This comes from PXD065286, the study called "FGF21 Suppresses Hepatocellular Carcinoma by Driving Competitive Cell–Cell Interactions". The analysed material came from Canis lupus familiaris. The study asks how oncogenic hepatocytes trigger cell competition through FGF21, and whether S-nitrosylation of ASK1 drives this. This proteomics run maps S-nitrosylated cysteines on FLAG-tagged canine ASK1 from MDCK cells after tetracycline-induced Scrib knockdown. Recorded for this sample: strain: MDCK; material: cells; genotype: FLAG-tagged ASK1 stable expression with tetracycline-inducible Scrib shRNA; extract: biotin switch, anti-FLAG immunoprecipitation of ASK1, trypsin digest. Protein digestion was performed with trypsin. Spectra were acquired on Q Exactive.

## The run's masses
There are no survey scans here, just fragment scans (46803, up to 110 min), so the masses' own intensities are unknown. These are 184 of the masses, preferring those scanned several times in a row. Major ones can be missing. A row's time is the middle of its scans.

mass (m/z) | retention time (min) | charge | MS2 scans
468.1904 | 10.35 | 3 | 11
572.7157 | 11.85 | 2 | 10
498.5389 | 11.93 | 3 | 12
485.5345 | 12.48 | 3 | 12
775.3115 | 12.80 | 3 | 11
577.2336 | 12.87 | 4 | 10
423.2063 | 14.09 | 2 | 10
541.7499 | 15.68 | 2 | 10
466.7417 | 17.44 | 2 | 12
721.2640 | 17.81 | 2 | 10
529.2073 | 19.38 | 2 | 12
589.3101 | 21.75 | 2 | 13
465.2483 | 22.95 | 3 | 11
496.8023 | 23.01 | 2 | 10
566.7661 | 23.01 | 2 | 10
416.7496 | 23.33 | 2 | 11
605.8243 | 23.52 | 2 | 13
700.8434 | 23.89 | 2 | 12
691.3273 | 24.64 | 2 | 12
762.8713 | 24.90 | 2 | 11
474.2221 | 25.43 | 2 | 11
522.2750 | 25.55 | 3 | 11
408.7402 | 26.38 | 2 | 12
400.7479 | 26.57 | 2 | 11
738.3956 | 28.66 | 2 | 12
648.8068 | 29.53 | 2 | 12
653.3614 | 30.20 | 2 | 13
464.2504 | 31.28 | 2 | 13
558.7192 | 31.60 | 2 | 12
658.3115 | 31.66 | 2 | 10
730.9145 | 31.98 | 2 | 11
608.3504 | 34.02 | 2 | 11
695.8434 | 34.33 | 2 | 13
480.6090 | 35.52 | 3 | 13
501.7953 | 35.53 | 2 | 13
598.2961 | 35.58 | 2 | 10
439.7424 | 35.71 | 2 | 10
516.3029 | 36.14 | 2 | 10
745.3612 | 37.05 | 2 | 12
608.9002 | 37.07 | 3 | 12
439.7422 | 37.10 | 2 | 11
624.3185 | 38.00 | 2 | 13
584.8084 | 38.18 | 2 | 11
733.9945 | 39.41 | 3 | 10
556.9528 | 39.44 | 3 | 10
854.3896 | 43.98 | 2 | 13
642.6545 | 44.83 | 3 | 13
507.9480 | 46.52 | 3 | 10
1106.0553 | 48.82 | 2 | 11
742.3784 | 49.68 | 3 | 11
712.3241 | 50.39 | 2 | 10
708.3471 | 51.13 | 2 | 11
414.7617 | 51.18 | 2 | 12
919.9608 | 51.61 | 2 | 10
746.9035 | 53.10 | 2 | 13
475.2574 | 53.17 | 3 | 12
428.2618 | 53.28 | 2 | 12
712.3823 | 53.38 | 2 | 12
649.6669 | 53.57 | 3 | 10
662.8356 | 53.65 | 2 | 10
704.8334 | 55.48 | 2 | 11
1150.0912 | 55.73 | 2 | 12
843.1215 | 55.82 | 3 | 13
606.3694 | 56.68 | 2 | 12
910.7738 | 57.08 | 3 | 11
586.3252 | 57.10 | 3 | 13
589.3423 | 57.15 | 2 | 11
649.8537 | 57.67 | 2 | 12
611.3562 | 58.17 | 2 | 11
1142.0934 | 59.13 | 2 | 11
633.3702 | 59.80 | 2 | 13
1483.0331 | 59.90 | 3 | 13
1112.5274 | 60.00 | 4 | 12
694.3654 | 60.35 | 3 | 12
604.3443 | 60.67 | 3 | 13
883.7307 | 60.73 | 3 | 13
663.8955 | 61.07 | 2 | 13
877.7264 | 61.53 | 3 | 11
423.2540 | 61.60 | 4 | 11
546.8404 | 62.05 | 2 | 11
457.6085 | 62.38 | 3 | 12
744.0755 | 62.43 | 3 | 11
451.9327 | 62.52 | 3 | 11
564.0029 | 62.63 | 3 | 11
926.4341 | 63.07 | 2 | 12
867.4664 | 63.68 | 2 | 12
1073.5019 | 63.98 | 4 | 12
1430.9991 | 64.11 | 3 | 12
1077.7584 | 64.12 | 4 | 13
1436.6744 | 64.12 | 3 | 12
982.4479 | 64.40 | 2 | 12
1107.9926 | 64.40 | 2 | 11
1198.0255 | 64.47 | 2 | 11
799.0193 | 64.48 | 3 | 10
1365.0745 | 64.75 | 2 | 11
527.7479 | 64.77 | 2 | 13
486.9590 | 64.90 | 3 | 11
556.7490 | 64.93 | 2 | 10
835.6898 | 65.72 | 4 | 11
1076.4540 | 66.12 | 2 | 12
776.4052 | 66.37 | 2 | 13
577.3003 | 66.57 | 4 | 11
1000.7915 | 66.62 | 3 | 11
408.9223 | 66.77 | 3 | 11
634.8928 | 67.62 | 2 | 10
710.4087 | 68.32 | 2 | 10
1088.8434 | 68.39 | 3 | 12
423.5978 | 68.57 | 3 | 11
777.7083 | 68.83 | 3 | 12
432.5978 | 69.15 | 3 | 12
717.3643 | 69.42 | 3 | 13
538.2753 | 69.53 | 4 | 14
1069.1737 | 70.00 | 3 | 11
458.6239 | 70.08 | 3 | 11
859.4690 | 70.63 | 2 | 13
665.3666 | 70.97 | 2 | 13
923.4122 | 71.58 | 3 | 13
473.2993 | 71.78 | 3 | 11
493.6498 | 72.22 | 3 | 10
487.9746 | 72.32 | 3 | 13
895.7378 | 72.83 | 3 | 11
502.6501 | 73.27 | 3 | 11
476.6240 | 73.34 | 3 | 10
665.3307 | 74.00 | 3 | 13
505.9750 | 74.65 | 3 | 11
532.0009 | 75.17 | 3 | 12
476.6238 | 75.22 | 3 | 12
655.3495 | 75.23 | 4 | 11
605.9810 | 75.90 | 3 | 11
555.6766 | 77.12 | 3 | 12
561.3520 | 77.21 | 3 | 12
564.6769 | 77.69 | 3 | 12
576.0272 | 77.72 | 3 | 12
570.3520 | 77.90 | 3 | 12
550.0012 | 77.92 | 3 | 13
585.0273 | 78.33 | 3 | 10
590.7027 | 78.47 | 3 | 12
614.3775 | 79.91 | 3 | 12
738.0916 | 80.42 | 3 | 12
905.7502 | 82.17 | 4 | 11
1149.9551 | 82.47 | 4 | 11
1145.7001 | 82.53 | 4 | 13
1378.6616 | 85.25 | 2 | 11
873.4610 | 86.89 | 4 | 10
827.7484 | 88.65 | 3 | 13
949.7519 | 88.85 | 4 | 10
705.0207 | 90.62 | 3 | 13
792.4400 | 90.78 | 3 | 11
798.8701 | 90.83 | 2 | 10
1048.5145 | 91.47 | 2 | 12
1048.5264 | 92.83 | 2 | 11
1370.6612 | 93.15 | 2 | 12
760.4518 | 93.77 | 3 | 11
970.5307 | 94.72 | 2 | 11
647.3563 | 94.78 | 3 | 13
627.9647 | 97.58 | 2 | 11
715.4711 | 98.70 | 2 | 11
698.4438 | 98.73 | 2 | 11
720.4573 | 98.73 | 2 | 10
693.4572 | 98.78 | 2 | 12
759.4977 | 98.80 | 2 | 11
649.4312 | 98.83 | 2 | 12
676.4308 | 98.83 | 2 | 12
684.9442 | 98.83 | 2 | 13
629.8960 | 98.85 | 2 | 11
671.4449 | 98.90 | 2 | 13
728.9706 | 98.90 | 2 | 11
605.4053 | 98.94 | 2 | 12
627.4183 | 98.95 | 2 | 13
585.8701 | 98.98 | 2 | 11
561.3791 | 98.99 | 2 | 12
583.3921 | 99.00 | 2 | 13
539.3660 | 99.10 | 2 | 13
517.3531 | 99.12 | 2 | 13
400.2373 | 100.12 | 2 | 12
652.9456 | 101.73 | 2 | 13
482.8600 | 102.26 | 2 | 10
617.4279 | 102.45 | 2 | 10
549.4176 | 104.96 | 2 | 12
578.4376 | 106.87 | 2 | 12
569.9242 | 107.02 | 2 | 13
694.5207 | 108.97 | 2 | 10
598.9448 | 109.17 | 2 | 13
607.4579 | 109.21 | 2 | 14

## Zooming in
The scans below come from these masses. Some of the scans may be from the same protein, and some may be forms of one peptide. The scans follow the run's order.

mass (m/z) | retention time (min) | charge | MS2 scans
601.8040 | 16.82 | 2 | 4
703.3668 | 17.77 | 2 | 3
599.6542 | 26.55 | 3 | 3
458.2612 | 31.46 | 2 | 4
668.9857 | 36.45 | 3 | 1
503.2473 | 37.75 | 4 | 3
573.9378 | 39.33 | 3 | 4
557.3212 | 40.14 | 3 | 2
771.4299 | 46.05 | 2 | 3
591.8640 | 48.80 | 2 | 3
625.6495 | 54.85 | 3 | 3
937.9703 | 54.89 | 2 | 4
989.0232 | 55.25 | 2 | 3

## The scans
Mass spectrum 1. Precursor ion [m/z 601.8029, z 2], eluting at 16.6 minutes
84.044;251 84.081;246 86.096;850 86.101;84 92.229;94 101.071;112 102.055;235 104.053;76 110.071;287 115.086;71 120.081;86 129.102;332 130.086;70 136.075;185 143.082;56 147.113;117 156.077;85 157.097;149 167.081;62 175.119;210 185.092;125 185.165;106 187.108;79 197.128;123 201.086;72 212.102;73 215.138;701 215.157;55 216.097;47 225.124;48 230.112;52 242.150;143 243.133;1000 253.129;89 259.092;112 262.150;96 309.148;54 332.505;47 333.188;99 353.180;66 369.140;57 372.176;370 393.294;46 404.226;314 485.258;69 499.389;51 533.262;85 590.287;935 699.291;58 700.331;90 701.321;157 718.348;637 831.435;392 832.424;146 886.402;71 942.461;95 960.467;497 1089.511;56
Suggested sequence: LEELQGEAASR (prob. 99%)
From: Golgin A3 (GOLGA3, A0A8C0PBI3)
Interpreted peaks:
| m/z | ion |
|---|---|
| 175.12 | y(1) +R |
| 262.15 | y(2) +S |
| 333.19 | y(3) +A |
| 404.23 | y(4) +A |
| 533.26 | y(5) +E |
| 590.29 | y(6) +G |
| 718.35 | y(7) +Q |
| 831.44 | y(8) +L |
| 960.47 | y(9) +E |
| 1089.51 | y(10) +E |
| 243.13 | b(2) +LE |
| 372.18 | b(3) +E |
| 485.26 | b(4) +L |
| 700.33 | y(7)-H2O |
| 701.32 | y(7)-NH3 |
| 942.46 | y(9)-H2O |
| 225.12 | b(2)-H2O |
| 215.14 | a(2) |
| 115.09 | internal AA-CO |
| 143.08 | internal AA |
| 201.09 | internal EA |
| 212.10 | internal AAS-H2O |
| 230.11 | internal AAS |
| 242.15 | internal LQ |
| 259.09 | internal EE |
| 84.04 | imm. E-H2O |
| 86.10 | imm. L/I |
| 101.07 | imm. Q |
| 102.06 | imm. E |

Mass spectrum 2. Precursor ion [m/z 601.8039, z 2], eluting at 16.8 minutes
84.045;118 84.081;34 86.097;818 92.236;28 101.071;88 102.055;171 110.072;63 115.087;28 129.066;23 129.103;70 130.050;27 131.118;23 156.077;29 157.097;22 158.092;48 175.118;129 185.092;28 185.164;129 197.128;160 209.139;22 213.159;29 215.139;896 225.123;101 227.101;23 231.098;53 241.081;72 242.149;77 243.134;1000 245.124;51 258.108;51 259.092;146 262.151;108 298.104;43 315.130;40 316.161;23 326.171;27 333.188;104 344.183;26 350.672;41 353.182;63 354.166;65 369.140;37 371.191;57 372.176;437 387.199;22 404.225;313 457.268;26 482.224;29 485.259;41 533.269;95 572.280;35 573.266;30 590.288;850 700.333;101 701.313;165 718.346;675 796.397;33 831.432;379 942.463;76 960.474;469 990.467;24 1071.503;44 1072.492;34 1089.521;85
The same precursor as scan 1 and at about the same time. Recurring here: scan 1's y(3), y(4), y(5), y(6), y(7), y(8), y(9) and y(10).
Suggested sequence: LEELQGEAASR (prob. 99%)
From: Golgin A3 (GOLGA3, A0A8C0PBI3)
Interpreted peaks:
| m/z | ion |
|---|---|
| 175.12 | y(1) +R |
| 262.15 | y(2) +S |
| 333.19 | y(3) +A |
| 404.23 | y(4) +A |
| 533.27 | y(5) +E |
| 590.29 | y(6) +G |
| 718.35 | y(7) +Q |
| 831.43 | y(8) +L |
| 960.47 | y(9) +E |
| 1089.52 | y(10) +E |
| 243.13 | b(2) +LE |
| 372.18 | b(3) +E |
| 485.26 | b(4) +L |
| 158.09 | y(1)-NH3 |
| 245.12 | y(2)-NH3 |
| 316.16 | y(3)-NH3 |
| 387.20 | y(4)-NH3 |
| 572.28 | y(6)-H2O |
| 573.27 | y(6)-NH3 |
| 700.33 | y(7)-H2O |
| 350.67 | y(7)-H2O^2 |
| 942.46 | y(9)-H2O |
| 1071.50 | y(10)-H2O |
| 1072.49 | y(10)-NH3 |
| 225.12 | b(2)-H2O |
| 354.17 | b(3)-H2O |
| 215.14 | a(2) |
| 344.18 | a(3) |
| 457.27 | a(4) |
| 231.10 | internal EE-CO |
| 241.08 | internal EE-H2O |
| 242.15 | internal LQ |
| 258.11 | internal GEA |
| 259.09 | internal EE |
| 315.13 | internal QGE |
| 353.18 | internal ELQ-H2O |
| 371.19 | internal ELQ |
| 84.05 | imm. E-H2O |
| 86.10 | imm. L/I |
| 101.07 | imm. Q |
| 102.06 | imm. E |

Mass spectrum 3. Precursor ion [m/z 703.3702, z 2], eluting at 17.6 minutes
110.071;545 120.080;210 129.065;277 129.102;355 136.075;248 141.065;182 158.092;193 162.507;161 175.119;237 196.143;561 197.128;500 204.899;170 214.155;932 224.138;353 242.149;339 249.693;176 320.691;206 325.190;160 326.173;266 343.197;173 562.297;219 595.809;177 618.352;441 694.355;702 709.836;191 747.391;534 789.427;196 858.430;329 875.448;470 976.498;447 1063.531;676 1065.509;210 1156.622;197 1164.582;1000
Suggested sequence: QLTSTQETLQTR (prob. 99%)
From: Golgin A3 (GOLGA3, A0A8C0PBI3)
Interpreted peaks:
| m/z | ion |
|---|---|
| 175.12 | y(1) +R |
| 618.35 | y(5) |
| 747.39 | y(6) +E |
| 875.45 | y(7) +Q |
| 976.50 | y(8) +T |
| 1063.53 | y(9) +S |
| 1164.58 | y(10) +T |
| 242.15 | b(2) +QL |
| 343.20 | b(3) +T |
| 158.09 | y(1)-NH3 |
| 858.43 | y(7)-NH3 |
| 224.14 | b(2)-H2O |
| 325.19 | b(3)-H2O |
| 326.17 | b(3)-NH3 |
| 214.16 | a(2) |
| 694.36 | precursor-H2O^2 |

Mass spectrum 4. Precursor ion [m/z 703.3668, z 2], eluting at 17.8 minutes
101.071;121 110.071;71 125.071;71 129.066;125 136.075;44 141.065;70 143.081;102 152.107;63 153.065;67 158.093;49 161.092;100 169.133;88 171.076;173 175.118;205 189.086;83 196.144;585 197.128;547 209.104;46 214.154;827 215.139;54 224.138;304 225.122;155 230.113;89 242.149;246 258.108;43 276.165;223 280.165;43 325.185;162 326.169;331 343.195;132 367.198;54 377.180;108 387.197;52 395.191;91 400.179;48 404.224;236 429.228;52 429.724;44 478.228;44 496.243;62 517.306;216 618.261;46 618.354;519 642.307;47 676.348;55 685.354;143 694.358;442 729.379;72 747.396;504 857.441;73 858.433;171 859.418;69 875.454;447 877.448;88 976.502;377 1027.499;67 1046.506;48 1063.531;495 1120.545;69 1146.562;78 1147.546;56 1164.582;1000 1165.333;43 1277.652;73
The same precursor as scan 3 and at about the same time. The peaks in common include scan 3's b(3), y(1), y(5), y(6), y(7), y(8), y(9) and y(10).
Suggested sequence: QLTSTQETLQTR (prob. 99%)
From: Golgin A3 (GOLGA3, A0A8C0PBI3)
Interpreted peaks:
| m/z | ion |
|---|---|
| 175.12 | y(1) +R |
| 276.17 | y(2) +T |
| 404.22 | y(3) +Q |
| 517.31 | y(4) +L |
| 618.35 | y(5) +T |
| 747.40 | y(6) +E |
| 875.45 | y(7) +Q |
| 976.50 | y(8) +T |
| 1063.53 | y(9) +S |
| 1164.58 | y(10) +T |
| 242.15 | b(2) +QL |
| 343.20 | b(3) +T |
| 158.09 | y(1)-NH3 |
| 387.20 | y(3)-NH3 |
| 729.38 | y(6)-H2O |
| 857.44 | y(7)-H2O |
| 858.43 | y(7)-NH3 |
| 429.23 | y(7)-H2O^2 |
| 1046.51 | y(9)-NH3 |
| 1146.56 | y(10)-H2O |
| 1147.55 | y(10)-NH3 |
| 224.14 | b(2)-H2O |
| 225.12 | b(2)-NH3 |
| 325.19 | b(3)-H2O |
| 326.17 | b(3)-NH3 |
| 642.31 | b(6)-NH3 |
| 101.07 | a(1) |
| 214.15 | a(2) |
| 694.36 | precursor-H2O^2 |
| 161.09 | internal TS-CO |
| 171.08 | internal TS-H2O |
| 189.09 | internal TS |
| 197.13 | internal LT-H2O |
| 215.14 | internal LT |
| 230.11 | internal TQ |
| 258.11 | internal QE |

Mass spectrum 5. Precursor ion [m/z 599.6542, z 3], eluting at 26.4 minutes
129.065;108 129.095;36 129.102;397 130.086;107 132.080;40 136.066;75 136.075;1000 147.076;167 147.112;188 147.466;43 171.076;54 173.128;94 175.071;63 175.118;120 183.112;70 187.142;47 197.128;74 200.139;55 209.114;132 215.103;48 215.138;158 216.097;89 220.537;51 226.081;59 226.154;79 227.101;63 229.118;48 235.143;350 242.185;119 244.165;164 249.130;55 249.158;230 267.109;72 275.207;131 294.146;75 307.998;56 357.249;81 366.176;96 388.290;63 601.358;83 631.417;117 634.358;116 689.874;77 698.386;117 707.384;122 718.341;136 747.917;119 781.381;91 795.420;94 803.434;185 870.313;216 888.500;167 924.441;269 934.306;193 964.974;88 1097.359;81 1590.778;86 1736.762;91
Suggested sequence: SSQVEHLQQEAATLKK (prob. 99%)
From: Golgin A3 (GOLGA3, A0A8C0PBI3)
Interpreted peaks:
| m/z | ion |
|---|---|
| 147.11 | y(1) +K |
| 275.21 | y(2) +K |
| 388.29 | y(3) +L |
| 631.42 | y(6) +AAT |
| 888.50 | y(8) +QE |
| 698.39 | y(12)^2 |
| 747.92 | y(13)^2 +V |
| 175.07 | b(2) +SS |
| 781.38 | b(7) |
| 129.10 | y(1)-H2O |
| 130.09 | y(1)-NH3 |
| 689.87 | y(12)-NH3^2 |
| 803.43 | y(14)-NH3^2 |
| 147.08 | a(2) |
| 366.18 | internal VEH |

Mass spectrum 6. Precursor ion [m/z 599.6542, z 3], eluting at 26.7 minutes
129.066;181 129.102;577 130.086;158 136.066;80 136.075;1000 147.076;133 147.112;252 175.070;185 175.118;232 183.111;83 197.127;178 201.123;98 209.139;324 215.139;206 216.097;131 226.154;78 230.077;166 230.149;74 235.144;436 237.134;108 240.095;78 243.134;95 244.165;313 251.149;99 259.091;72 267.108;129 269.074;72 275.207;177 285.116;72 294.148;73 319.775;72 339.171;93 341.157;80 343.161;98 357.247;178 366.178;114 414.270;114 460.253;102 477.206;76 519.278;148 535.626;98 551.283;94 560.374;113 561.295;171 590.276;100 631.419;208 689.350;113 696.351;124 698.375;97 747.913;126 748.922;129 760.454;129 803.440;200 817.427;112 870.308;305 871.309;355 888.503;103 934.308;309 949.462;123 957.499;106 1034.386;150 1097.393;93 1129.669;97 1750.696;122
The same precursor as scan 5 and at about the same time. Shared peaks include that scan's b(2), y(1), y(2), y(8), y(12)^2 and y(13)^2.
Suggested sequence: SSQVEHLQQEAATLKK (prob. 99%)
From: Golgin A3 (GOLGA3, A0A8C0PBI3)
Interpreted peaks:
| m/z | ion |
|---|---|
| 147.11 | y(1) +K |
| 275.21 | y(2) +K |
| 560.37 | y(5) +ATL |
| 760.45 | y(7) +EA |
| 888.50 | y(8) +Q |
| 698.38 | y(12)^2 |
| 747.91 | y(13)^2 +V |
| 175.07 | b(2) +SS |
| 129.10 | y(1)-H2O |
| 130.09 | y(1)-NH3 |
| 285.12 | b(3)-H2O |
| 147.08 | a(2) |
| 366.18 | internal VEH |
| 414.27 | internal ATLK |

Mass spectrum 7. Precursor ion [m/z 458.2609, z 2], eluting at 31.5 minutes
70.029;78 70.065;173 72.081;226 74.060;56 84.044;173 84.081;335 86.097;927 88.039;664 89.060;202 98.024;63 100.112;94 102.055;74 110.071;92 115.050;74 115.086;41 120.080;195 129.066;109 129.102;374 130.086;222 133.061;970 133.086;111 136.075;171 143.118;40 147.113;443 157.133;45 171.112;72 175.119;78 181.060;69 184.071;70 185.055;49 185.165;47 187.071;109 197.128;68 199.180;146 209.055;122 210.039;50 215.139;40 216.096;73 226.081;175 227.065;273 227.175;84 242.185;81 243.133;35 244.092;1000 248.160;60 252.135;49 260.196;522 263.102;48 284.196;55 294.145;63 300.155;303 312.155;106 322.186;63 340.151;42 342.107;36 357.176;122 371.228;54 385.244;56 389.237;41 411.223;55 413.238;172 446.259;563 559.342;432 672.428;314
Suggested sequence: DQLIGELK (prob. 99%)
From: Golgin A3 (GOLGA3, A0A8C0PBI3)
Interpreted peaks:
| m/z | ion |
|---|---|
| 147.11 | y(1) +K |
| 260.20 | y(2) +L |
| 389.24 | y(3) +E |
| 446.26 | y(4) +G |
| 559.34 | y(5) +I |
| 672.43 | y(6) +L |
| 244.09 | b(2) +DQ |
| 357.18 | b(3) +L |
| 129.10 | y(1)-H2O |
| 130.09 | y(1)-NH3 |
| 242.19 | y(2)-H2O |
| 371.23 | y(3)-H2O |
| 226.08 | b(2)-H2O |
| 227.07 | b(2)-NH3 |
| 340.15 | b(3)-NH3 |
| 88.04 | a(1) |
| 216.10 | a(2) |
| 143.12 | internal IG-CO |
| 171.11 | internal IG |
| 187.07 | internal GE |
| 199.18 | internal LI-CO |
| 215.14 | internal EL-CO |
| 227.18 | internal LI |
| 243.13 | internal EL |
| 284.20 | internal LIG |
| 300.16 | internal IGE |
| 413.24 | internal LIGE |
| 84.04 | imm. E-H2O |
| 84.08 | imm. K-NH3 |
| 86.10 | imm. L/I |
| 102.06 | imm. E |

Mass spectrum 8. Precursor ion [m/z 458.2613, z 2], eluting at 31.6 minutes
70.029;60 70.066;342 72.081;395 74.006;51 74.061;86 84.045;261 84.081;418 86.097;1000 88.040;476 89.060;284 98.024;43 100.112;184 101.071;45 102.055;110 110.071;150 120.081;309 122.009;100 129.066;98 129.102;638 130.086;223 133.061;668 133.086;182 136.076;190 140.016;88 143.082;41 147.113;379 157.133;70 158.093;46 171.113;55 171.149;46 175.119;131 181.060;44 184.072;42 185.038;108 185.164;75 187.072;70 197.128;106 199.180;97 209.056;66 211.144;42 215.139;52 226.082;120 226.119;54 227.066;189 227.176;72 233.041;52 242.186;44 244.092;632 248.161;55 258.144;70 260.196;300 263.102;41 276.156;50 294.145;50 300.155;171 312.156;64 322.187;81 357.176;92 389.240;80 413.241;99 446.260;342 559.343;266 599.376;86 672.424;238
Same precursor as scan 7 and at about the same time. The peaks in common include that scan's b(2), b(3), y(1), y(2), y(3), y(4), y(5) and y(6).
Suggested sequence: DQLIGELK (prob. 99%)
From: Golgin A3 (GOLGA3, A0A8C0PBI3)
Interpreted peaks:
| m/z | ion |
|---|---|
| 147.11 | y(1) +K |
| 260.20 | y(2) +L |
| 389.24 | y(3) +E |
| 446.26 | y(4) +G |
| 559.34 | y(5) +I |
| 672.42 | y(6) +L |
| 244.09 | b(2) +DQ |
| 357.18 | b(3) +L |
| 129.10 | y(1)-H2O |
| 130.09 | y(1)-NH3 |
| 242.19 | y(2)-H2O |
| 226.08 | b(2)-H2O |
| 227.07 | b(2)-NH3 |
| 88.04 | a(1) |
| 300.16 | internal IGE |
| 413.24 | internal LIGE |
| 84.05 | imm. E-H2O |
| 84.08 | imm. K-NH3 |
| 86.10 | imm. L/I |
| 101.07 | imm. Q |
| 102.06 | imm. E |

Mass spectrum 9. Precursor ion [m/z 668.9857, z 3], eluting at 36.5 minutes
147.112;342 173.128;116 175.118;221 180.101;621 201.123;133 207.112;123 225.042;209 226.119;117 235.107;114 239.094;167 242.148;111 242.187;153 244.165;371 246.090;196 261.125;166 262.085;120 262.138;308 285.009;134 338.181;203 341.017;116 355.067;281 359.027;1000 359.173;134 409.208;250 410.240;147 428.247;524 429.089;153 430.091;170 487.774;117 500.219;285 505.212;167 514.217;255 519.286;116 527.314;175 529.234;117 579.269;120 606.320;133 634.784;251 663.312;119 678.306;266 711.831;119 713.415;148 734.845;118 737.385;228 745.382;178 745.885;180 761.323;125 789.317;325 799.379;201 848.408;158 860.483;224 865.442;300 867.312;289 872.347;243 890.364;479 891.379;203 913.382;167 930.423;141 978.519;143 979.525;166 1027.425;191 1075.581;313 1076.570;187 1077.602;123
Suggested sequence: ERNEMETHLQSLQFDK (prob. 99%)
From: Golgin A3 (GOLGA3, A0A8C0PBI3)
Interpreted peaks:
| m/z | ion |
|---|---|
| 147.11 | y(1) +K |
| 262.14 | y(2) +D |
| 409.21 | y(3) +F |
| 737.39 | y(6) +SLQ |
| 865.44 | y(7) +Q |
| 978.52 | y(8) +L |
| 529.23 | b(4) |
| 789.32 | b(6) +ME |
| 890.36 | b(7) +T |
| 1027.43 | b(8) +H |
| 514.22 | b(8)^2 |
| 634.78 | b(10)^2 +LQ |
| 678.31 | b(11)^2 +S |
| 734.85 | b(12)^2 +L |
| 848.41 | y(7)-NH3 |
| 872.35 | b(7)-H2O |
| 505.21 | b(8)-H2O^2 |
| 761.32 | a(6) |
| 663.31 | precursor-NH3^3 |
| 979.53 | y(8) iso1 |

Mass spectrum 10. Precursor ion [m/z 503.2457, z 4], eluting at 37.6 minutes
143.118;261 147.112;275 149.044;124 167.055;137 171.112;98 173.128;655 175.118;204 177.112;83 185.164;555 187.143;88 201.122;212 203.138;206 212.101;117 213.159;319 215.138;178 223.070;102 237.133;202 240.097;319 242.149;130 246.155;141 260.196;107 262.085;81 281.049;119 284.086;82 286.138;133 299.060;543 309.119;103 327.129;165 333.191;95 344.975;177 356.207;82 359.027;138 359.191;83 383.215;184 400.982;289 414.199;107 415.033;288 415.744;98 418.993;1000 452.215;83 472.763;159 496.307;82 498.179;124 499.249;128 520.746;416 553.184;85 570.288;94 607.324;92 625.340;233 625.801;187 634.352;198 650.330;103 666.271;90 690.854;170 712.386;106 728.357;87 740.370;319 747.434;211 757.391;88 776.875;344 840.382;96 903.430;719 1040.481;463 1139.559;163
Suggested sequence: EQSLGDLQVHYDELHAR (prob. 99%)
From: Golgin A3 (GOLGA3, A0A8C0PBI3)
Interpreted peaks:
| m/z | ion |
|---|---|
| 175.12 | y(1) +R |
| 246.16 | y(2) +A |
| 383.22 | y(3) +H |
| 496.31 | y(4) +L |
| 625.34 | y(5) +E |
| 740.37 | y(6) +D |
| 903.43 | y(7) +Y |
| 452.22 | y(7)^2 |
| 1040.48 | y(8) +H |
| 520.75 | y(8)^2 |
| 1139.56 | y(9) +V |
| 570.29 | y(9)^2 |
| 690.85 | y(11)^2 +LQ |
| 499.25 | y(12)^3 +D |
| 776.88 | y(13)^2 +G |
| 607.32 | y(5)-H2O |
| 625.80 | y(10)-NH3^2 |
| 240.10 | b(2)-H2O |
| 327.13 | b(3)-H2O |
| 286.14 | internal LGD |
| 414.20 | internal GDLQ |

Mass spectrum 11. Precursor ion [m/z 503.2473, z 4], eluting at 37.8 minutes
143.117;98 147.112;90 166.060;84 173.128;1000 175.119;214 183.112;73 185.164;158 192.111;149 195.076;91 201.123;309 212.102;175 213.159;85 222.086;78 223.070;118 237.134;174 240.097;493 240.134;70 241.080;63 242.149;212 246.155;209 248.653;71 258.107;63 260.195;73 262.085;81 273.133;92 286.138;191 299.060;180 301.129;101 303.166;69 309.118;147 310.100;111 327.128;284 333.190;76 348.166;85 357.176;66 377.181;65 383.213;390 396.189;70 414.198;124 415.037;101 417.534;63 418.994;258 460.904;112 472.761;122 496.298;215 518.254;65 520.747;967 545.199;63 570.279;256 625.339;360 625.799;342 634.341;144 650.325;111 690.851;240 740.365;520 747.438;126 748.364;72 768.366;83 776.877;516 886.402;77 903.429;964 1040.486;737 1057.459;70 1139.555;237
Same precursor as scan 10 and at about the same time. Shared peaks include scan 10's y(6), y(7), y(8), y(8)^2, y(9), y(9)^2, y(11)^2 and y(13)^2.
Suggested sequence: EQSLGDLQVHYDELHAR (prob. 99%)
From: Golgin A3 (GOLGA3, A0A8C0PBI3)
Interpreted peaks:
| m/z | ion |
|---|---|
| 175.12 | y(1) +R |
| 246.16 | y(2) +A |
| 383.21 | y(3) +H |
| 192.11 | y(3)^2 |
| 496.30 | y(4) +L |
| 248.65 | y(4)^2 |
| 625.34 | y(5) +E |
| 740.37 | y(6) +D |
| 903.43 | y(7) +Y |
| 1040.49 | y(8) +H |
| 520.75 | y(8)^2 |
| 1139.56 | y(9) +V |
| 570.28 | y(9)^2 |
| 690.85 | y(11)^2 +LQ |
| 460.90 | y(11)^3 |
| 748.36 | y(12)^2 +D |
| 776.88 | y(13)^2 +G |
| 518.25 | y(13)^3 |
| 258.11 | b(2) +EQ |
| 886.40 | y(7)-NH3 |
| 625.80 | y(10)-NH3^2 |
| 768.37 | y(13)-NH3^2 |
| 240.10 | b(2)-H2O |
| 241.08 | b(2)-NH3 |
| 327.13 | b(3)-H2O |
| 173.13 | internal SL-CO |
| 183.11 | internal SL-H2O |
| 201.12 | internal SL |
| 237.13 | internal VH |
| 242.15 | internal LQ |
| 273.13 | internal HY-CO |
| 286.14 | internal LGD |
| 301.13 | internal HY |
| 357.18 | internal DLQ |
| 414.20 | internal GDLQ |
| 545.20 | internal HYDE |

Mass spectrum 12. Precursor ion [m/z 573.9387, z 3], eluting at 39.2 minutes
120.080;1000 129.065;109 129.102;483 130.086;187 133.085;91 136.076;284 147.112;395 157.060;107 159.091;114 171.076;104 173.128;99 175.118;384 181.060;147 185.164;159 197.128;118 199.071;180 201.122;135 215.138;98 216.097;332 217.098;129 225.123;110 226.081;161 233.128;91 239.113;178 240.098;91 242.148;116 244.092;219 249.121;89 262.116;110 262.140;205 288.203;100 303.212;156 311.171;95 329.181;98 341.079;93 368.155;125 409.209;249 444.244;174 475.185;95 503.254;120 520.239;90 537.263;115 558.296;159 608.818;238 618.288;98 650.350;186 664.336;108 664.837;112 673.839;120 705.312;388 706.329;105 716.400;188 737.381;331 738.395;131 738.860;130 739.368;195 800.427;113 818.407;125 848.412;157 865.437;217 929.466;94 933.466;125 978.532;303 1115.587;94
Relative to scan 9, this peptide measures about 285.14 Da lighter. Shared peaks include scan 9's y(1), y(2), y(3), y(6), y(7) and y(8). Shifted by that mass: scan 9's b(4) to 244.09 (b(2) here).
Suggested sequence: NEMETHLQSLQFDK (prob. 99%)
From: Golgin A3 (GOLGA3, A0A8C0PBI3)
Interpreted peaks:
| m/z | ion |
|---|---|
| 147.11 | y(1) +K |
| 262.14 | y(2) +D |
| 409.21 | y(3) +F |
| 537.26 | y(4) +Q |
| 650.35 | y(5) +L |
| 737.38 | y(6) +S |
| 865.44 | y(7) +Q |
| 978.53 | y(8) +L |
| 1115.59 | y(9) +H |
| 558.30 | y(9)^2 |
| 608.82 | y(10)^2 +T |
| 738.86 | y(12)^2 +ME |
| 244.09 | b(2) +NE |
| 129.10 | y(1)-H2O |
| 130.09 | y(1)-NH3 |
| 520.24 | y(4)-NH3 |
| 848.41 | y(7)-NH3 |
| 664.34 | y(11)-H2O^2 |
| 226.08 | b(2)-H2O |
| 216.10 | a(2) |
| 173.13 | internal SL-CO |
| 201.12 | internal SL |
| 239.11 | internal TH |
| 242.15 | internal LQ |
| 311.17 | internal LQS-H2O |
| 329.18 | internal LQS |
| 368.16 | internal ETH |
| 120.08 | imm. F |
| 664.84 | y(11)-H2O^2 iso1 |
| 739.37 | y(12)^2 iso1 |

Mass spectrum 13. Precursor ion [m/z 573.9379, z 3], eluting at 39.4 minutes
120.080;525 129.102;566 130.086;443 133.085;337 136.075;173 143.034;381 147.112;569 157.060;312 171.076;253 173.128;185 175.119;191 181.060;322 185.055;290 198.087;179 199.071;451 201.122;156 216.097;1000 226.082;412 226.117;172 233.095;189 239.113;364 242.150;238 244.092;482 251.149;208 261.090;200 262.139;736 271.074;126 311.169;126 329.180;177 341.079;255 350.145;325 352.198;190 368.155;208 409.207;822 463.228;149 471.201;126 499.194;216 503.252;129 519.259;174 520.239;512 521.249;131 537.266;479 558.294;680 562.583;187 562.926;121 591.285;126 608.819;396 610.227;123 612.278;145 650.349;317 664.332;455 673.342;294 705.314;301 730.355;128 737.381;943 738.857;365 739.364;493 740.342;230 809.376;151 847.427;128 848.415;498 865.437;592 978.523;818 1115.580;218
The same precursor as scan 12 and at about the same time. Recurring here: that scan's y(5), y(6), y(7), y(8), y(9), y(9)^2, y(10)^2 and y(12)^2.
Suggested sequence: NEMETHLQSLQFDK (prob. 99%)
From: Golgin A3 (GOLGA3, A0A8C0PBI3)
Interpreted peaks:
| m/z | ion |
|---|---|
| 147.11 | y(1) +K |
| 262.14 | y(2) +D |
| 409.21 | y(3) +F |
| 537.27 | y(4) +Q |
| 650.35 | y(5) +L |
| 737.38 | y(6) +S |
| 865.44 | y(7) +Q |
| 978.52 | y(8) +L |
| 1115.58 | y(9) +H |
| 558.29 | y(9)^2 |
| 608.82 | y(10)^2 +T |
| 673.34 | y(11)^2 +E |
| 738.86 | y(12)^2 +M |
| 244.09 | b(2) +NE |
| 129.10 | y(1)-H2O |
| 130.09 | y(1)-NH3 |
| 519.26 | y(4)-H2O |
| 520.24 | y(4)-NH3 |
| 847.43 | y(7)-H2O |
| 848.42 | y(7)-NH3 |
| 664.33 | y(11)-H2O^2 |
| 226.08 | b(2)-H2O |
| 216.10 | a(2) |
| 173.13 | internal SL-CO |
| 201.12 | internal SL |
| 233.10 | internal EM-CO |
| 239.11 | internal TH |
| 242.15 | internal LQ |
| 251.15 | internal HL |
| 261.09 | internal EM |
| 311.17 | internal LQS-H2O |
| 329.18 | internal LQS |
| 350.15 | internal ETH-H2O |
| 352.20 | internal THL |
| 368.16 | internal ETH |
| 499.19 | internal METH |
| 120.08 | imm. F |
| 739.36 | y(12)^2 iso1 |

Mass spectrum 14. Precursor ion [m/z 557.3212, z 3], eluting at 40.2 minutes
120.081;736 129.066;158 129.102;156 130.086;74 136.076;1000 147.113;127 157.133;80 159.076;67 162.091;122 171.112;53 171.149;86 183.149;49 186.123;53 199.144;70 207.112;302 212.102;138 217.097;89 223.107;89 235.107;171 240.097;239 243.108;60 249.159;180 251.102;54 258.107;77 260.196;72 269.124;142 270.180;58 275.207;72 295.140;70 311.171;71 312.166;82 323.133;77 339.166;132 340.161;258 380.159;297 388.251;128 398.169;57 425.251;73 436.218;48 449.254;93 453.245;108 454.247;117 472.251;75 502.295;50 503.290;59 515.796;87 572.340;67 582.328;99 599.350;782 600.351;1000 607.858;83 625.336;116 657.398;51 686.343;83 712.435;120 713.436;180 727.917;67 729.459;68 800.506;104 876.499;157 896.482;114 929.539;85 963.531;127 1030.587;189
Suggested sequence: EQVVALTEANQVLKK (prob. 99%)
From: Golgin A3 (GOLGA3, A0A8C0PBI3)
Interpreted peaks:
| m/z | ion |
|---|---|
| 147.11 | y(1) +K |
| 275.21 | y(2) +K |
| 729.46 | y(6) |
| 929.54 | y(8) +EA |
| 1030.59 | y(9) +T |
| 515.80 | y(9)^2 |
| 572.34 | y(10)^2 +L |
| 607.86 | y(11)^2 +A |
| 657.40 | y(12)^2 +V |
| 258.11 | b(2) +EQ |
| 129.10 | y(1)-H2O |
| 130.09 | y(1)-NH3 |
| 712.44 | y(6)-NH3 |
| 599.35 | y(11)-NH3^2 |
| 240.10 | b(2)-H2O |
| 339.17 | b(3)-H2O |
| 270.18 | internal VVA |

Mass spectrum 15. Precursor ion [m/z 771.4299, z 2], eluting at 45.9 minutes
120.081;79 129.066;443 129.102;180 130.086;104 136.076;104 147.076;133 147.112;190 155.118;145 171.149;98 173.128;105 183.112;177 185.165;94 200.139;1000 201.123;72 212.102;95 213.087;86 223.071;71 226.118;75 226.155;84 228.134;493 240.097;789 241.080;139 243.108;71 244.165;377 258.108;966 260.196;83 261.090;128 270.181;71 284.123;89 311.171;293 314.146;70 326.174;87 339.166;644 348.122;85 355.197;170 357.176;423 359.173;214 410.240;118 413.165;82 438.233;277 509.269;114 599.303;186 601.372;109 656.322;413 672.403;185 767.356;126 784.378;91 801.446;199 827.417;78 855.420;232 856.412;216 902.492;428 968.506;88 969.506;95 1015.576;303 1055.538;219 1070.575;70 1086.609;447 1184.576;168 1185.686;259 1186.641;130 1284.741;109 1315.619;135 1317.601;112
Relative to scan 14, this peptide measures about 128.10 Da lighter. Shared peaks include that scan's b(2) and y(1). Moved by the same mass: that scan's y(6) to 601.37 (y(5) here), y(8) to 801.45 (y(7) here), y(9) to 902.49 (y(8) here).
Suggested sequence: EQVVALTEANQVLK (prob. 99%)
From: Golgin A3 (GOLGA3, A0A8C0PBI3)
Interpreted peaks:
| m/z | ion |
|---|---|
| 147.11 | y(1) +K |
| 260.20 | y(2) +L |
| 601.37 | y(5) +NQV |
| 672.40 | y(6) +A |
| 801.45 | y(7) +E |
| 902.49 | y(8) +T |
| 1015.58 | y(9) +L |
| 1086.61 | y(10) +A |
| 1185.69 | y(11) +V |
| 1284.74 | y(12) +V |
| 258.11 | b(2) +EQ |
| 357.18 | b(3) +V |
| 1055.54 | b(10) |
| 129.10 | y(1)-H2O |
| 130.09 | y(1)-NH3 |
| 240.10 | b(2)-H2O |
| 241.08 | b(2)-NH3 |
| 339.17 | b(3)-H2O |
| 438.23 | b(4)-H2O |
| 509.27 | b(5)-H2O |
| 243.11 | internal NQ |
| 270.18 | internal VVA |
| 314.15 | internal ANQ |
Further peaks fit a co-eluting peptide: NLMESLAQGPEEPK (2+), giving b(2) 228.13, y(2) 244.17, b(3) 359.17, y(5) 599.30, y(6) 656.32, y(7) 784.38, y(8) 855.42, y(9) 968.51, y(11) 1184.58, y(12) 1315.62

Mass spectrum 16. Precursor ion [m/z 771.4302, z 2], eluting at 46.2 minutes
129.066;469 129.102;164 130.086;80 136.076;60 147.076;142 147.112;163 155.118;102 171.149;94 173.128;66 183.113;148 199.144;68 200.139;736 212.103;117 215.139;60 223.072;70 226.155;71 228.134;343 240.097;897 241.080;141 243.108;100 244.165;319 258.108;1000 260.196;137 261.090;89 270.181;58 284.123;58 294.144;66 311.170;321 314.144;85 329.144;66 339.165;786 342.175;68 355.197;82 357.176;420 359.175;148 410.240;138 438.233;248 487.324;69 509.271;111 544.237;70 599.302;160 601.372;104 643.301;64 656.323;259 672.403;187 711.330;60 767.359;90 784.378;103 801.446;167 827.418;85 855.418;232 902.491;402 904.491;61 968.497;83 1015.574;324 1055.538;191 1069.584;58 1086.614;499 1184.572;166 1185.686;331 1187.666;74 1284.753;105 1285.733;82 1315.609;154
Same precursor as scan 15 and at about the same time. Recurring here: scan 15's y(5), y(6), y(7), y(8), y(9), y(10), y(11) and y(12).
Suggested sequence: EQVVALTEANQVLK (prob. 99%)
From: Golgin A3 (GOLGA3, A0A8C0PBI3)
Interpreted peaks:
| m/z | ion |
|---|---|
| 147.11 | y(1) +K |
| 260.20 | y(2) +L |
| 487.32 | y(4) +QV |
| 601.37 | y(5) +N |
| 672.40 | y(6) +A |
| 801.45 | y(7) +E |
| 902.49 | y(8) +T |
| 1015.57 | y(9) +L |
| 1086.61 | y(10) +A |
| 1185.69 | y(11) +V |
| 1284.75 | y(12) +V |
| 258.11 | b(2) +EQ |
| 357.18 | b(3) +V |
| 1055.54 | b(10) |
| 129.10 | y(1)-H2O |
| 130.09 | y(1)-NH3 |
| 1069.58 | y(10)-NH3 |
| 240.10 | b(2)-H2O |
| 241.08 | b(2)-NH3 |
| 339.17 | b(3)-H2O |
| 438.23 | b(4)-H2O |
| 509.27 | b(5)-H2O |
| 171.15 | internal VV-CO |
| 199.14 | internal VV |
| 215.14 | internal LT |
| 243.11 | internal NQ |
| 270.18 | internal VVA |
| 314.14 | internal ANQ |
| 342.18 | internal NQV |
Further peaks fit a co-eluting peptide: NLMESLAQGPEEPK (2+), giving b(2) 228.13, y(2) 244.17, b(3) 359.18, y(5) 599.30, y(6) 656.32, y(7) 784.38, y(8) 855.42, y(11) 1184.57, y(12) 1315.61

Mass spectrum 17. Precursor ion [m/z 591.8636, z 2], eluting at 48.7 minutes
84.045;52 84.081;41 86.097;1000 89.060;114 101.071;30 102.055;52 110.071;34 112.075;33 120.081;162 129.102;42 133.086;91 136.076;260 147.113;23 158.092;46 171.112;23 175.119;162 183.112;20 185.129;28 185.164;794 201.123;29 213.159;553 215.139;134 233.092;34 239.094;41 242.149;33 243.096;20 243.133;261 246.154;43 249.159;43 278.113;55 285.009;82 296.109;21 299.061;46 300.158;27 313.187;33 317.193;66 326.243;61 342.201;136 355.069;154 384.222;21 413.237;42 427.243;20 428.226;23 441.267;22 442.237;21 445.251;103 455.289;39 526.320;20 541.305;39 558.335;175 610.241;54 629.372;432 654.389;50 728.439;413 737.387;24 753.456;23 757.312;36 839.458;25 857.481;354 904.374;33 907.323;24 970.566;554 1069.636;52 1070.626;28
Suggested sequence: IVLEVALQAAR (prob. 99%)
From: Golgin A3 (GOLGA3, A0A8C0PBI3)
Interpreted peaks:
| m/z | ion |
|---|---|
| 175.12 | y(1) +R |
| 246.15 | y(2) +A |
| 317.19 | y(3) +A |
| 445.25 | y(4) +Q |
| 558.34 | y(5) +L |
| 629.37 | y(6) +A |
| 728.44 | y(7) +V |
| 857.48 | y(8) +E |
| 970.57 | y(9) +L |
| 1069.64 | y(10) +V |
| 213.16 | b(2) +IV |
| 326.24 | b(3) +L |
| 455.29 | b(4) +E |
| 158.09 | y(1)-NH3 |
| 427.24 | y(4)-H2O |
| 428.23 | y(4)-NH3 |
| 541.31 | y(5)-NH3 |
| 526.32 | y(10)-H2O^2 |
| 185.16 | a(2) |
| 171.11 | internal VA |
| 185.13 | internal AL |
| 215.14 | internal LE-CO |
| 242.15 | internal LQ |
| 243.13 | internal LE |
| 313.19 | internal ALQ |
| 342.20 | internal VLE |
| 384.22 | internal ALQA |
| 413.24 | internal LEVA |
| 441.27 | internal VLEV |
| 84.05 | imm. E-H2O |
| 86.10 | imm. L/I |
| 101.07 | imm. Q |
| 102.06 | imm. E |

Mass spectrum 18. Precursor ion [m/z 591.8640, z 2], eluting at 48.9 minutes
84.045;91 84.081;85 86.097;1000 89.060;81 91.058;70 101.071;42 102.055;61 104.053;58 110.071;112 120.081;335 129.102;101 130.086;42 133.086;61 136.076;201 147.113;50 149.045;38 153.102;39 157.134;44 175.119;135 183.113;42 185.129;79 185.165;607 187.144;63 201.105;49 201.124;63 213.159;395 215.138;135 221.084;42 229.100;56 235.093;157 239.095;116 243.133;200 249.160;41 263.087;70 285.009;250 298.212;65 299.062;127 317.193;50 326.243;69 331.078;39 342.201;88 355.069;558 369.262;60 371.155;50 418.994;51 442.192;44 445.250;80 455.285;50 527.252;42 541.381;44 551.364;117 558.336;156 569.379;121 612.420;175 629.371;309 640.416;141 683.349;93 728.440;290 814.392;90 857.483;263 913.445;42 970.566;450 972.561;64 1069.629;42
The same precursor as scan 17 and at about the same time. The peaks in common include that scan's y(3), y(4), y(5), y(6), y(7), y(8), y(9) and y(10).
Suggested sequence: IVLEVALQAAR (prob. 99%)
From: Golgin A3 (GOLGA3, A0A8C0PBI3)
Interpreted peaks:
| m/z | ion |
|---|---|
| 175.12 | y(1) +R |
| 317.19 | y(3) +AA |
| 445.25 | y(4) +Q |
| 558.34 | y(5) +L |
| 629.37 | y(6) +A |
| 728.44 | y(7) +V |
| 857.48 | y(8) +E |
| 970.57 | y(9) +L |
| 1069.63 | y(10) +V |
| 213.16 | b(2) +IV |
| 326.24 | b(3) +L |
| 455.29 | b(4) +E |
| 185.17 | a(2) |
| 157.13 | internal AL-CO |
| 185.13 | internal AL |
| 215.14 | internal LE-CO |
| 243.13 | internal LE |
| 342.20 | internal VLE |
| 84.05 | imm. E-H2O |
| 86.10 | imm. L/I |
| 101.07 | imm. Q |
| 102.06 | imm. E |

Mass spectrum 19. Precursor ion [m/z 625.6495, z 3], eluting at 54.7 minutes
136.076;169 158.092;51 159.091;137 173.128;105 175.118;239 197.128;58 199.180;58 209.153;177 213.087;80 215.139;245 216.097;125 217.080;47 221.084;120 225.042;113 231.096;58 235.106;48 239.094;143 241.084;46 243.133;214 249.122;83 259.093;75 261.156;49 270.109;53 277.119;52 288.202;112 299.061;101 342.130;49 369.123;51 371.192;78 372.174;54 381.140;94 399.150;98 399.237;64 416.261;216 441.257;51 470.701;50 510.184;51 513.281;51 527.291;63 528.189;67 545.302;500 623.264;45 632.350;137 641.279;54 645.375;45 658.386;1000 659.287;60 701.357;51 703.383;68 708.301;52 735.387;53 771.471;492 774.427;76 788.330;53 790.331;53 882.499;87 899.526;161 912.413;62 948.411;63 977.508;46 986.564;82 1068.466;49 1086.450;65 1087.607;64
Suggested sequence: LEEGTEETSQILEQLR (prob. 99%)
From: Golgin A3 (GOLGA3, A0A8C0PBI3)
Interpreted peaks:
| m/z | ion |
|---|---|
| 175.12 | y(1) +R |
| 288.20 | y(2) +L |
| 416.26 | y(3) +Q |
| 545.30 | y(4) +E |
| 658.39 | y(5) +L |
| 771.47 | y(6) +I |
| 899.53 | y(7) +Q |
| 986.56 | y(8) +S |
| 1087.61 | y(9) +T |
| 243.13 | b(2) +LE |
| 372.17 | b(3) +E |
| 659.29 | b(6) +GTE |
| 788.33 | b(7) +E |
| 158.09 | y(1)-NH3 |
| 399.24 | y(3)-NH3 |
| 527.29 | y(4)-H2O |
| 882.50 | y(7)-NH3 |
| 641.28 | b(6)-H2O |
| 1086.45 | b(10)-H2O |
| 215.14 | a(2) |
| 213.09 | internal TE-H2O |
| 216.10 | internal SQ |
| 231.10 | internal TE |
| 241.08 | internal EE-H2O |
| 259.09 | internal EE |
| 371.19 | internal LEQ |

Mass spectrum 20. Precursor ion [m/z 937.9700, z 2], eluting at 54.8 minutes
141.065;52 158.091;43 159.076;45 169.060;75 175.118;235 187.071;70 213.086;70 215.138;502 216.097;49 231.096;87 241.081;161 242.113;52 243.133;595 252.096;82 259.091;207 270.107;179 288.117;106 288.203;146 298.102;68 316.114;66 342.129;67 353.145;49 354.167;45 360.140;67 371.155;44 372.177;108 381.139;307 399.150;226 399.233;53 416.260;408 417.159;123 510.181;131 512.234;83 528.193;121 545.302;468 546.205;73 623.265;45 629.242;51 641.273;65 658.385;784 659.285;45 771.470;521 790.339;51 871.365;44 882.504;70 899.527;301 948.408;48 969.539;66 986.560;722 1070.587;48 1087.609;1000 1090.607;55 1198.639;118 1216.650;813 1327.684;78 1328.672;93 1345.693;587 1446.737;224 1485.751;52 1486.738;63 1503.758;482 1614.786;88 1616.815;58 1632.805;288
The same neutral mass as scan 19, in a different charge state and at about the same time. Shared peaks include that scan's y(2), y(3), y(4), y(5), y(6), y(7), y(8) and y(9).
Suggested sequence: LEEGTEETSQILEQLR (prob. 99%)
From: Golgin A3 (GOLGA3, A0A8C0PBI3)
Interpreted peaks:
| m/z | ion |
|---|---|
| 175.12 | y(1) +R |
| 288.20 | y(2) +L |
| 416.26 | y(3) +Q |
| 545.30 | y(4) +E |
| 658.39 | y(5) +L |
| 771.47 | y(6) +I |
| 899.53 | y(7) +Q |
| 986.56 | y(8) +S |
| 1087.61 | y(9) +T |
| 1216.65 | y(10) +E |
| 1345.69 | y(11) +E |
| 1446.74 | y(12) +T |
| 1503.76 | y(13) +G |
| 1632.81 | y(14) +E |
| 243.13 | b(2) +LE |
| 372.18 | b(3) +E |
| 659.29 | b(6) +GTE |
| 158.09 | y(1)-NH3 |
| 399.23 | y(3)-NH3 |
| 882.50 | y(7)-NH3 |
| 969.54 | y(8)-NH3 |
| 1070.59 | y(9)-NH3 |
| 1198.64 | y(10)-H2O |
| 1327.68 | y(11)-H2O |
| 1328.67 | y(11)-NH3 |
| 1485.75 | y(13)-H2O |
| 1486.74 | y(13)-NH3 |
| 1614.79 | y(14)-H2O |
| 354.17 | b(3)-H2O |
| 512.23 | b(5)-H2O |
| 641.27 | b(6)-H2O |
| 871.37 | b(8)-H2O |
| 215.14 | a(2) |
| 141.07 | internal GT-H2O |
| 159.08 | internal GT |
| 169.06 | internal EG-H2O |
| 187.07 | internal EG |
| 213.09 | internal TE-H2O |
| 216.10 | internal SQ |
| 231.10 | internal TE |
| 241.08 | internal EE-H2O |
| 259.09 | internal EE |
| 270.11 | internal EGT-H2O |
| 288.12 | internal EGT |
| 298.10 | internal EEG-H2O |
| 316.11 | internal EEG |
| 342.13 | internal TEE-H2O |
| 360.14 | internal TEE |
| 417.16 | internal EEGT |

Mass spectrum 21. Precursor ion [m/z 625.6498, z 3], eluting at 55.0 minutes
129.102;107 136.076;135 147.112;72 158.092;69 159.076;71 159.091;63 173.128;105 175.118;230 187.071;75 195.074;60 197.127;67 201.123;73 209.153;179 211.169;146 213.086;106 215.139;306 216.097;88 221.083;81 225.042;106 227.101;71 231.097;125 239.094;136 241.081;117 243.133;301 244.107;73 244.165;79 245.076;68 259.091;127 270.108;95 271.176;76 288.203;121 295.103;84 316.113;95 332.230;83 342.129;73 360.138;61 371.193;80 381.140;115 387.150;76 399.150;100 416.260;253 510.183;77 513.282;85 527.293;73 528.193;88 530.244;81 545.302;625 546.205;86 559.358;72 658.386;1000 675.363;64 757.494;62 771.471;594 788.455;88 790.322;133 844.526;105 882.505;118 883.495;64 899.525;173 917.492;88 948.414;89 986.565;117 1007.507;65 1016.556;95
Same precursor as scan 19 and at about the same time. Shared peaks include that scan's y(1), y(2), y(3), y(4), y(5), y(6), y(7) and y(8).
Suggested sequence: LEEGTEETSQILEQLR (prob. 99%)
From: Golgin A3 (GOLGA3, A0A8C0PBI3)
Interpreted peaks:
| m/z | ion |
|---|---|
| 175.12 | y(1) +R |
| 288.20 | y(2) +L |
| 416.26 | y(3) +Q |
| 545.30 | y(4) +E |
| 658.39 | y(5) +L |
| 771.47 | y(6) +I |
| 899.53 | y(7) +Q |
| 986.57 | y(8) +S |
| 243.13 | b(2) +LE |
| 530.24 | b(5) +EGT |
| 158.09 | y(1)-NH3 |
| 271.18 | y(2)-NH3 |
| 527.29 | y(4)-H2O |
| 882.51 | y(7)-NH3 |
| 215.14 | a(2) |
| 159.08 | internal GT |
| 187.07 | internal EG |
| 213.09 | internal TE-H2O |
| 216.10 | internal SQ |
| 231.10 | internal TE |
| 241.08 | internal EE-H2O |
| 259.09 | internal EE |
| 316.11 | internal EEG |
| 342.13 | internal TEE-H2O |
| 360.14 | internal TEE |
| 371.19 | internal LEQ |

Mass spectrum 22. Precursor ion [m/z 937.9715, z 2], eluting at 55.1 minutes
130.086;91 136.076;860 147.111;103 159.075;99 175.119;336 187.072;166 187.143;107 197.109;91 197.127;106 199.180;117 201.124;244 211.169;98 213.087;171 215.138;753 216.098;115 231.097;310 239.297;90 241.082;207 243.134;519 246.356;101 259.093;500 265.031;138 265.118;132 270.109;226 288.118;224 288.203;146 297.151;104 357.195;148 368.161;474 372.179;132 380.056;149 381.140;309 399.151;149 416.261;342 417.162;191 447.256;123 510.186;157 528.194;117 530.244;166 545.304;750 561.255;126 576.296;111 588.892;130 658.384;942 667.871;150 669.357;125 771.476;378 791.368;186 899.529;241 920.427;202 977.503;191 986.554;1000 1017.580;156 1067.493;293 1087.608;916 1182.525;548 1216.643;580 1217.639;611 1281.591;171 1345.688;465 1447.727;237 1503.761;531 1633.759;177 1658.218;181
The same neutral mass as scan 21, in a different charge state and at about the same time. Shared peaks include that scan's y(1), y(2), y(3), y(4), y(5), y(6), y(7) and y(8).
Suggested sequence: LEEGTEETSQILEQLR (prob. 99%)
From: Golgin A3 (GOLGA3, A0A8C0PBI3)
Interpreted peaks:
| m/z | ion |
|---|---|
| 175.12 | y(1) +R |
| 288.20 | y(2) +L |
| 416.26 | y(3) +Q |
| 545.30 | y(4) +E |
| 658.38 | y(5) +L |
| 771.48 | y(6) +I |
| 899.53 | y(7) +Q |
| 986.55 | y(8) +S |
| 1087.61 | y(9) +T |
| 1216.64 | y(10) +E |
| 1345.69 | y(11) +E |
| 1503.76 | y(13) +GT |
| 243.13 | b(2) +LE |
| 372.18 | b(3) +E |
| 530.24 | b(5) +GT |
| 215.14 | a(2) |
| 159.08 | internal GT |
| 187.07 | internal EG |
| 213.09 | internal TE-H2O |
| 216.10 | internal SQ |
| 231.10 | internal TE |
| 241.08 | internal EE-H2O |
| 259.09 | internal EE |
| 270.11 | internal EGT-H2O |
| 288.12 | internal EGT |
| 417.16 | internal EEGT |
| 1217.64 | y(10) iso1 |

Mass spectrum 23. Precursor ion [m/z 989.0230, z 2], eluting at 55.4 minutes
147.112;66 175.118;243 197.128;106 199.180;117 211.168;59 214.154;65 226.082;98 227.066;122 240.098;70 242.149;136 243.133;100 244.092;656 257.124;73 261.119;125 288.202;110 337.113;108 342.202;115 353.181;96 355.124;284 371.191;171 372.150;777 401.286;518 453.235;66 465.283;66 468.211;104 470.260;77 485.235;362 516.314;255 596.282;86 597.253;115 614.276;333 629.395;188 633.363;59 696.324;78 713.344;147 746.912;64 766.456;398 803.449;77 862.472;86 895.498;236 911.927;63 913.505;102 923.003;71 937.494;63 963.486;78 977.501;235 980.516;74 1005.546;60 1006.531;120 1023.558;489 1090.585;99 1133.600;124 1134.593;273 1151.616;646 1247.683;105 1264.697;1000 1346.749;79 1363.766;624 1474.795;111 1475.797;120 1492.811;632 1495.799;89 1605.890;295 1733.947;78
Suggested sequence: DQQLEVLQQEHLDLLR (prob. 99%)
From: Golgin A3 (GOLGA3, A0A8C0PBI3)
Interpreted peaks:
| m/z | ion |
|---|---|
| 175.12 | y(1) +R |
| 288.20 | y(2) +L |
| 401.29 | y(3) +L |
| 516.31 | y(4) +D |
| 629.40 | y(5) +L |
| 766.46 | y(6) +H |
| 895.50 | y(7) +E |
| 1023.56 | y(8) +Q |
| 1151.62 | y(9) +Q |
| 1264.70 | y(10) +L |
| 1363.77 | y(11) +V |
| 1492.81 | y(12) +E |
| 746.91 | y(12)^2 |
| 1605.89 | y(13) +L |
| 803.45 | y(13)^2 |
| 1733.95 | y(14) +Q |
| 244.09 | b(2) +DQ |
| 372.15 | b(3) +Q |
| 485.24 | b(4) +L |
| 614.28 | b(5) +E |
| 713.34 | b(6) +V |
| 1005.55 | y(8)-H2O |
| 1006.53 | y(8)-NH3 |
| 1133.60 | y(9)-H2O |
| 1134.59 | y(9)-NH3 |
| 1346.75 | y(11)-NH3 |
| 1474.80 | y(12)-H2O |
| 923.00 | y(15)-NH3^2 |
| 226.08 | b(2)-H2O |
| 227.07 | b(2)-NH3 |
| 355.12 | b(3)-NH3 |
| 468.21 | b(4)-NH3 |
| 597.25 | b(5)-NH3 |
| 696.32 | b(6)-NH3 |
| 980.52 | precursor-NH3^2 |
| 214.15 | internal QL-CO |
| 242.15 | internal QL |
| 243.13 | internal LE |
| 257.12 | internal QQ |
| 342.20 | internal LEV |
| 353.18 | internal QLE-H2O |
| 371.19 | internal QLE |
| 470.26 | internal QLEV |
| 1475.80 | y(12)-H2O iso1 |

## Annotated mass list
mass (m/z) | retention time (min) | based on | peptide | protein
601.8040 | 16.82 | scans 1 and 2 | LEELQGEAASR | GOLGA3
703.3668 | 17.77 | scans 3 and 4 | QLTSTQETLQTR | GOLGA3
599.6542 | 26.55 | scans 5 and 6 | SSQVEHLQQEAATLKK | GOLGA3
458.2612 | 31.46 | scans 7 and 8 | DQLIGELK | GOLGA3
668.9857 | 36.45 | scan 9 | ERNEMETHLQSLQFDK | GOLGA3
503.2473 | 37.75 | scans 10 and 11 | EQSLGDLQVHYDELHAR | GOLGA3
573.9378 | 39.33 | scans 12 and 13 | NEMETHLQSLQFDK | GOLGA3
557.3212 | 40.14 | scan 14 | EQVVALTEANQVLKK | GOLGA3
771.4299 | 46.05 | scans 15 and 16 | EQVVALTEANQVLK | GOLGA3
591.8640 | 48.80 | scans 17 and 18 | IVLEVALQAAR | GOLGA3
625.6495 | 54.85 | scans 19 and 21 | LEEGTEETSQILEQLR | GOLGA3
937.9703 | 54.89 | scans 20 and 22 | LEEGTEETSQILEQLR | GOLGA3
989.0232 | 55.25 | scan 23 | DQQLEVLQQEHLDLLR | GOLGA3

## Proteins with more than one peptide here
- Scans 1, 2, 3, 4, 5, 6, 7, 8, 9, 10, 11, 12, 13, 14, 15, 16, 17, 18, 19, 20, 21, 22 and 23: 12 peptides of Golgin A3 (GOLGA3, A0A8C0PBI3). These scans cover residues 699-754, 766-776, 789-804, 811-826, 853-860 and 918-948 of its 1498 residues.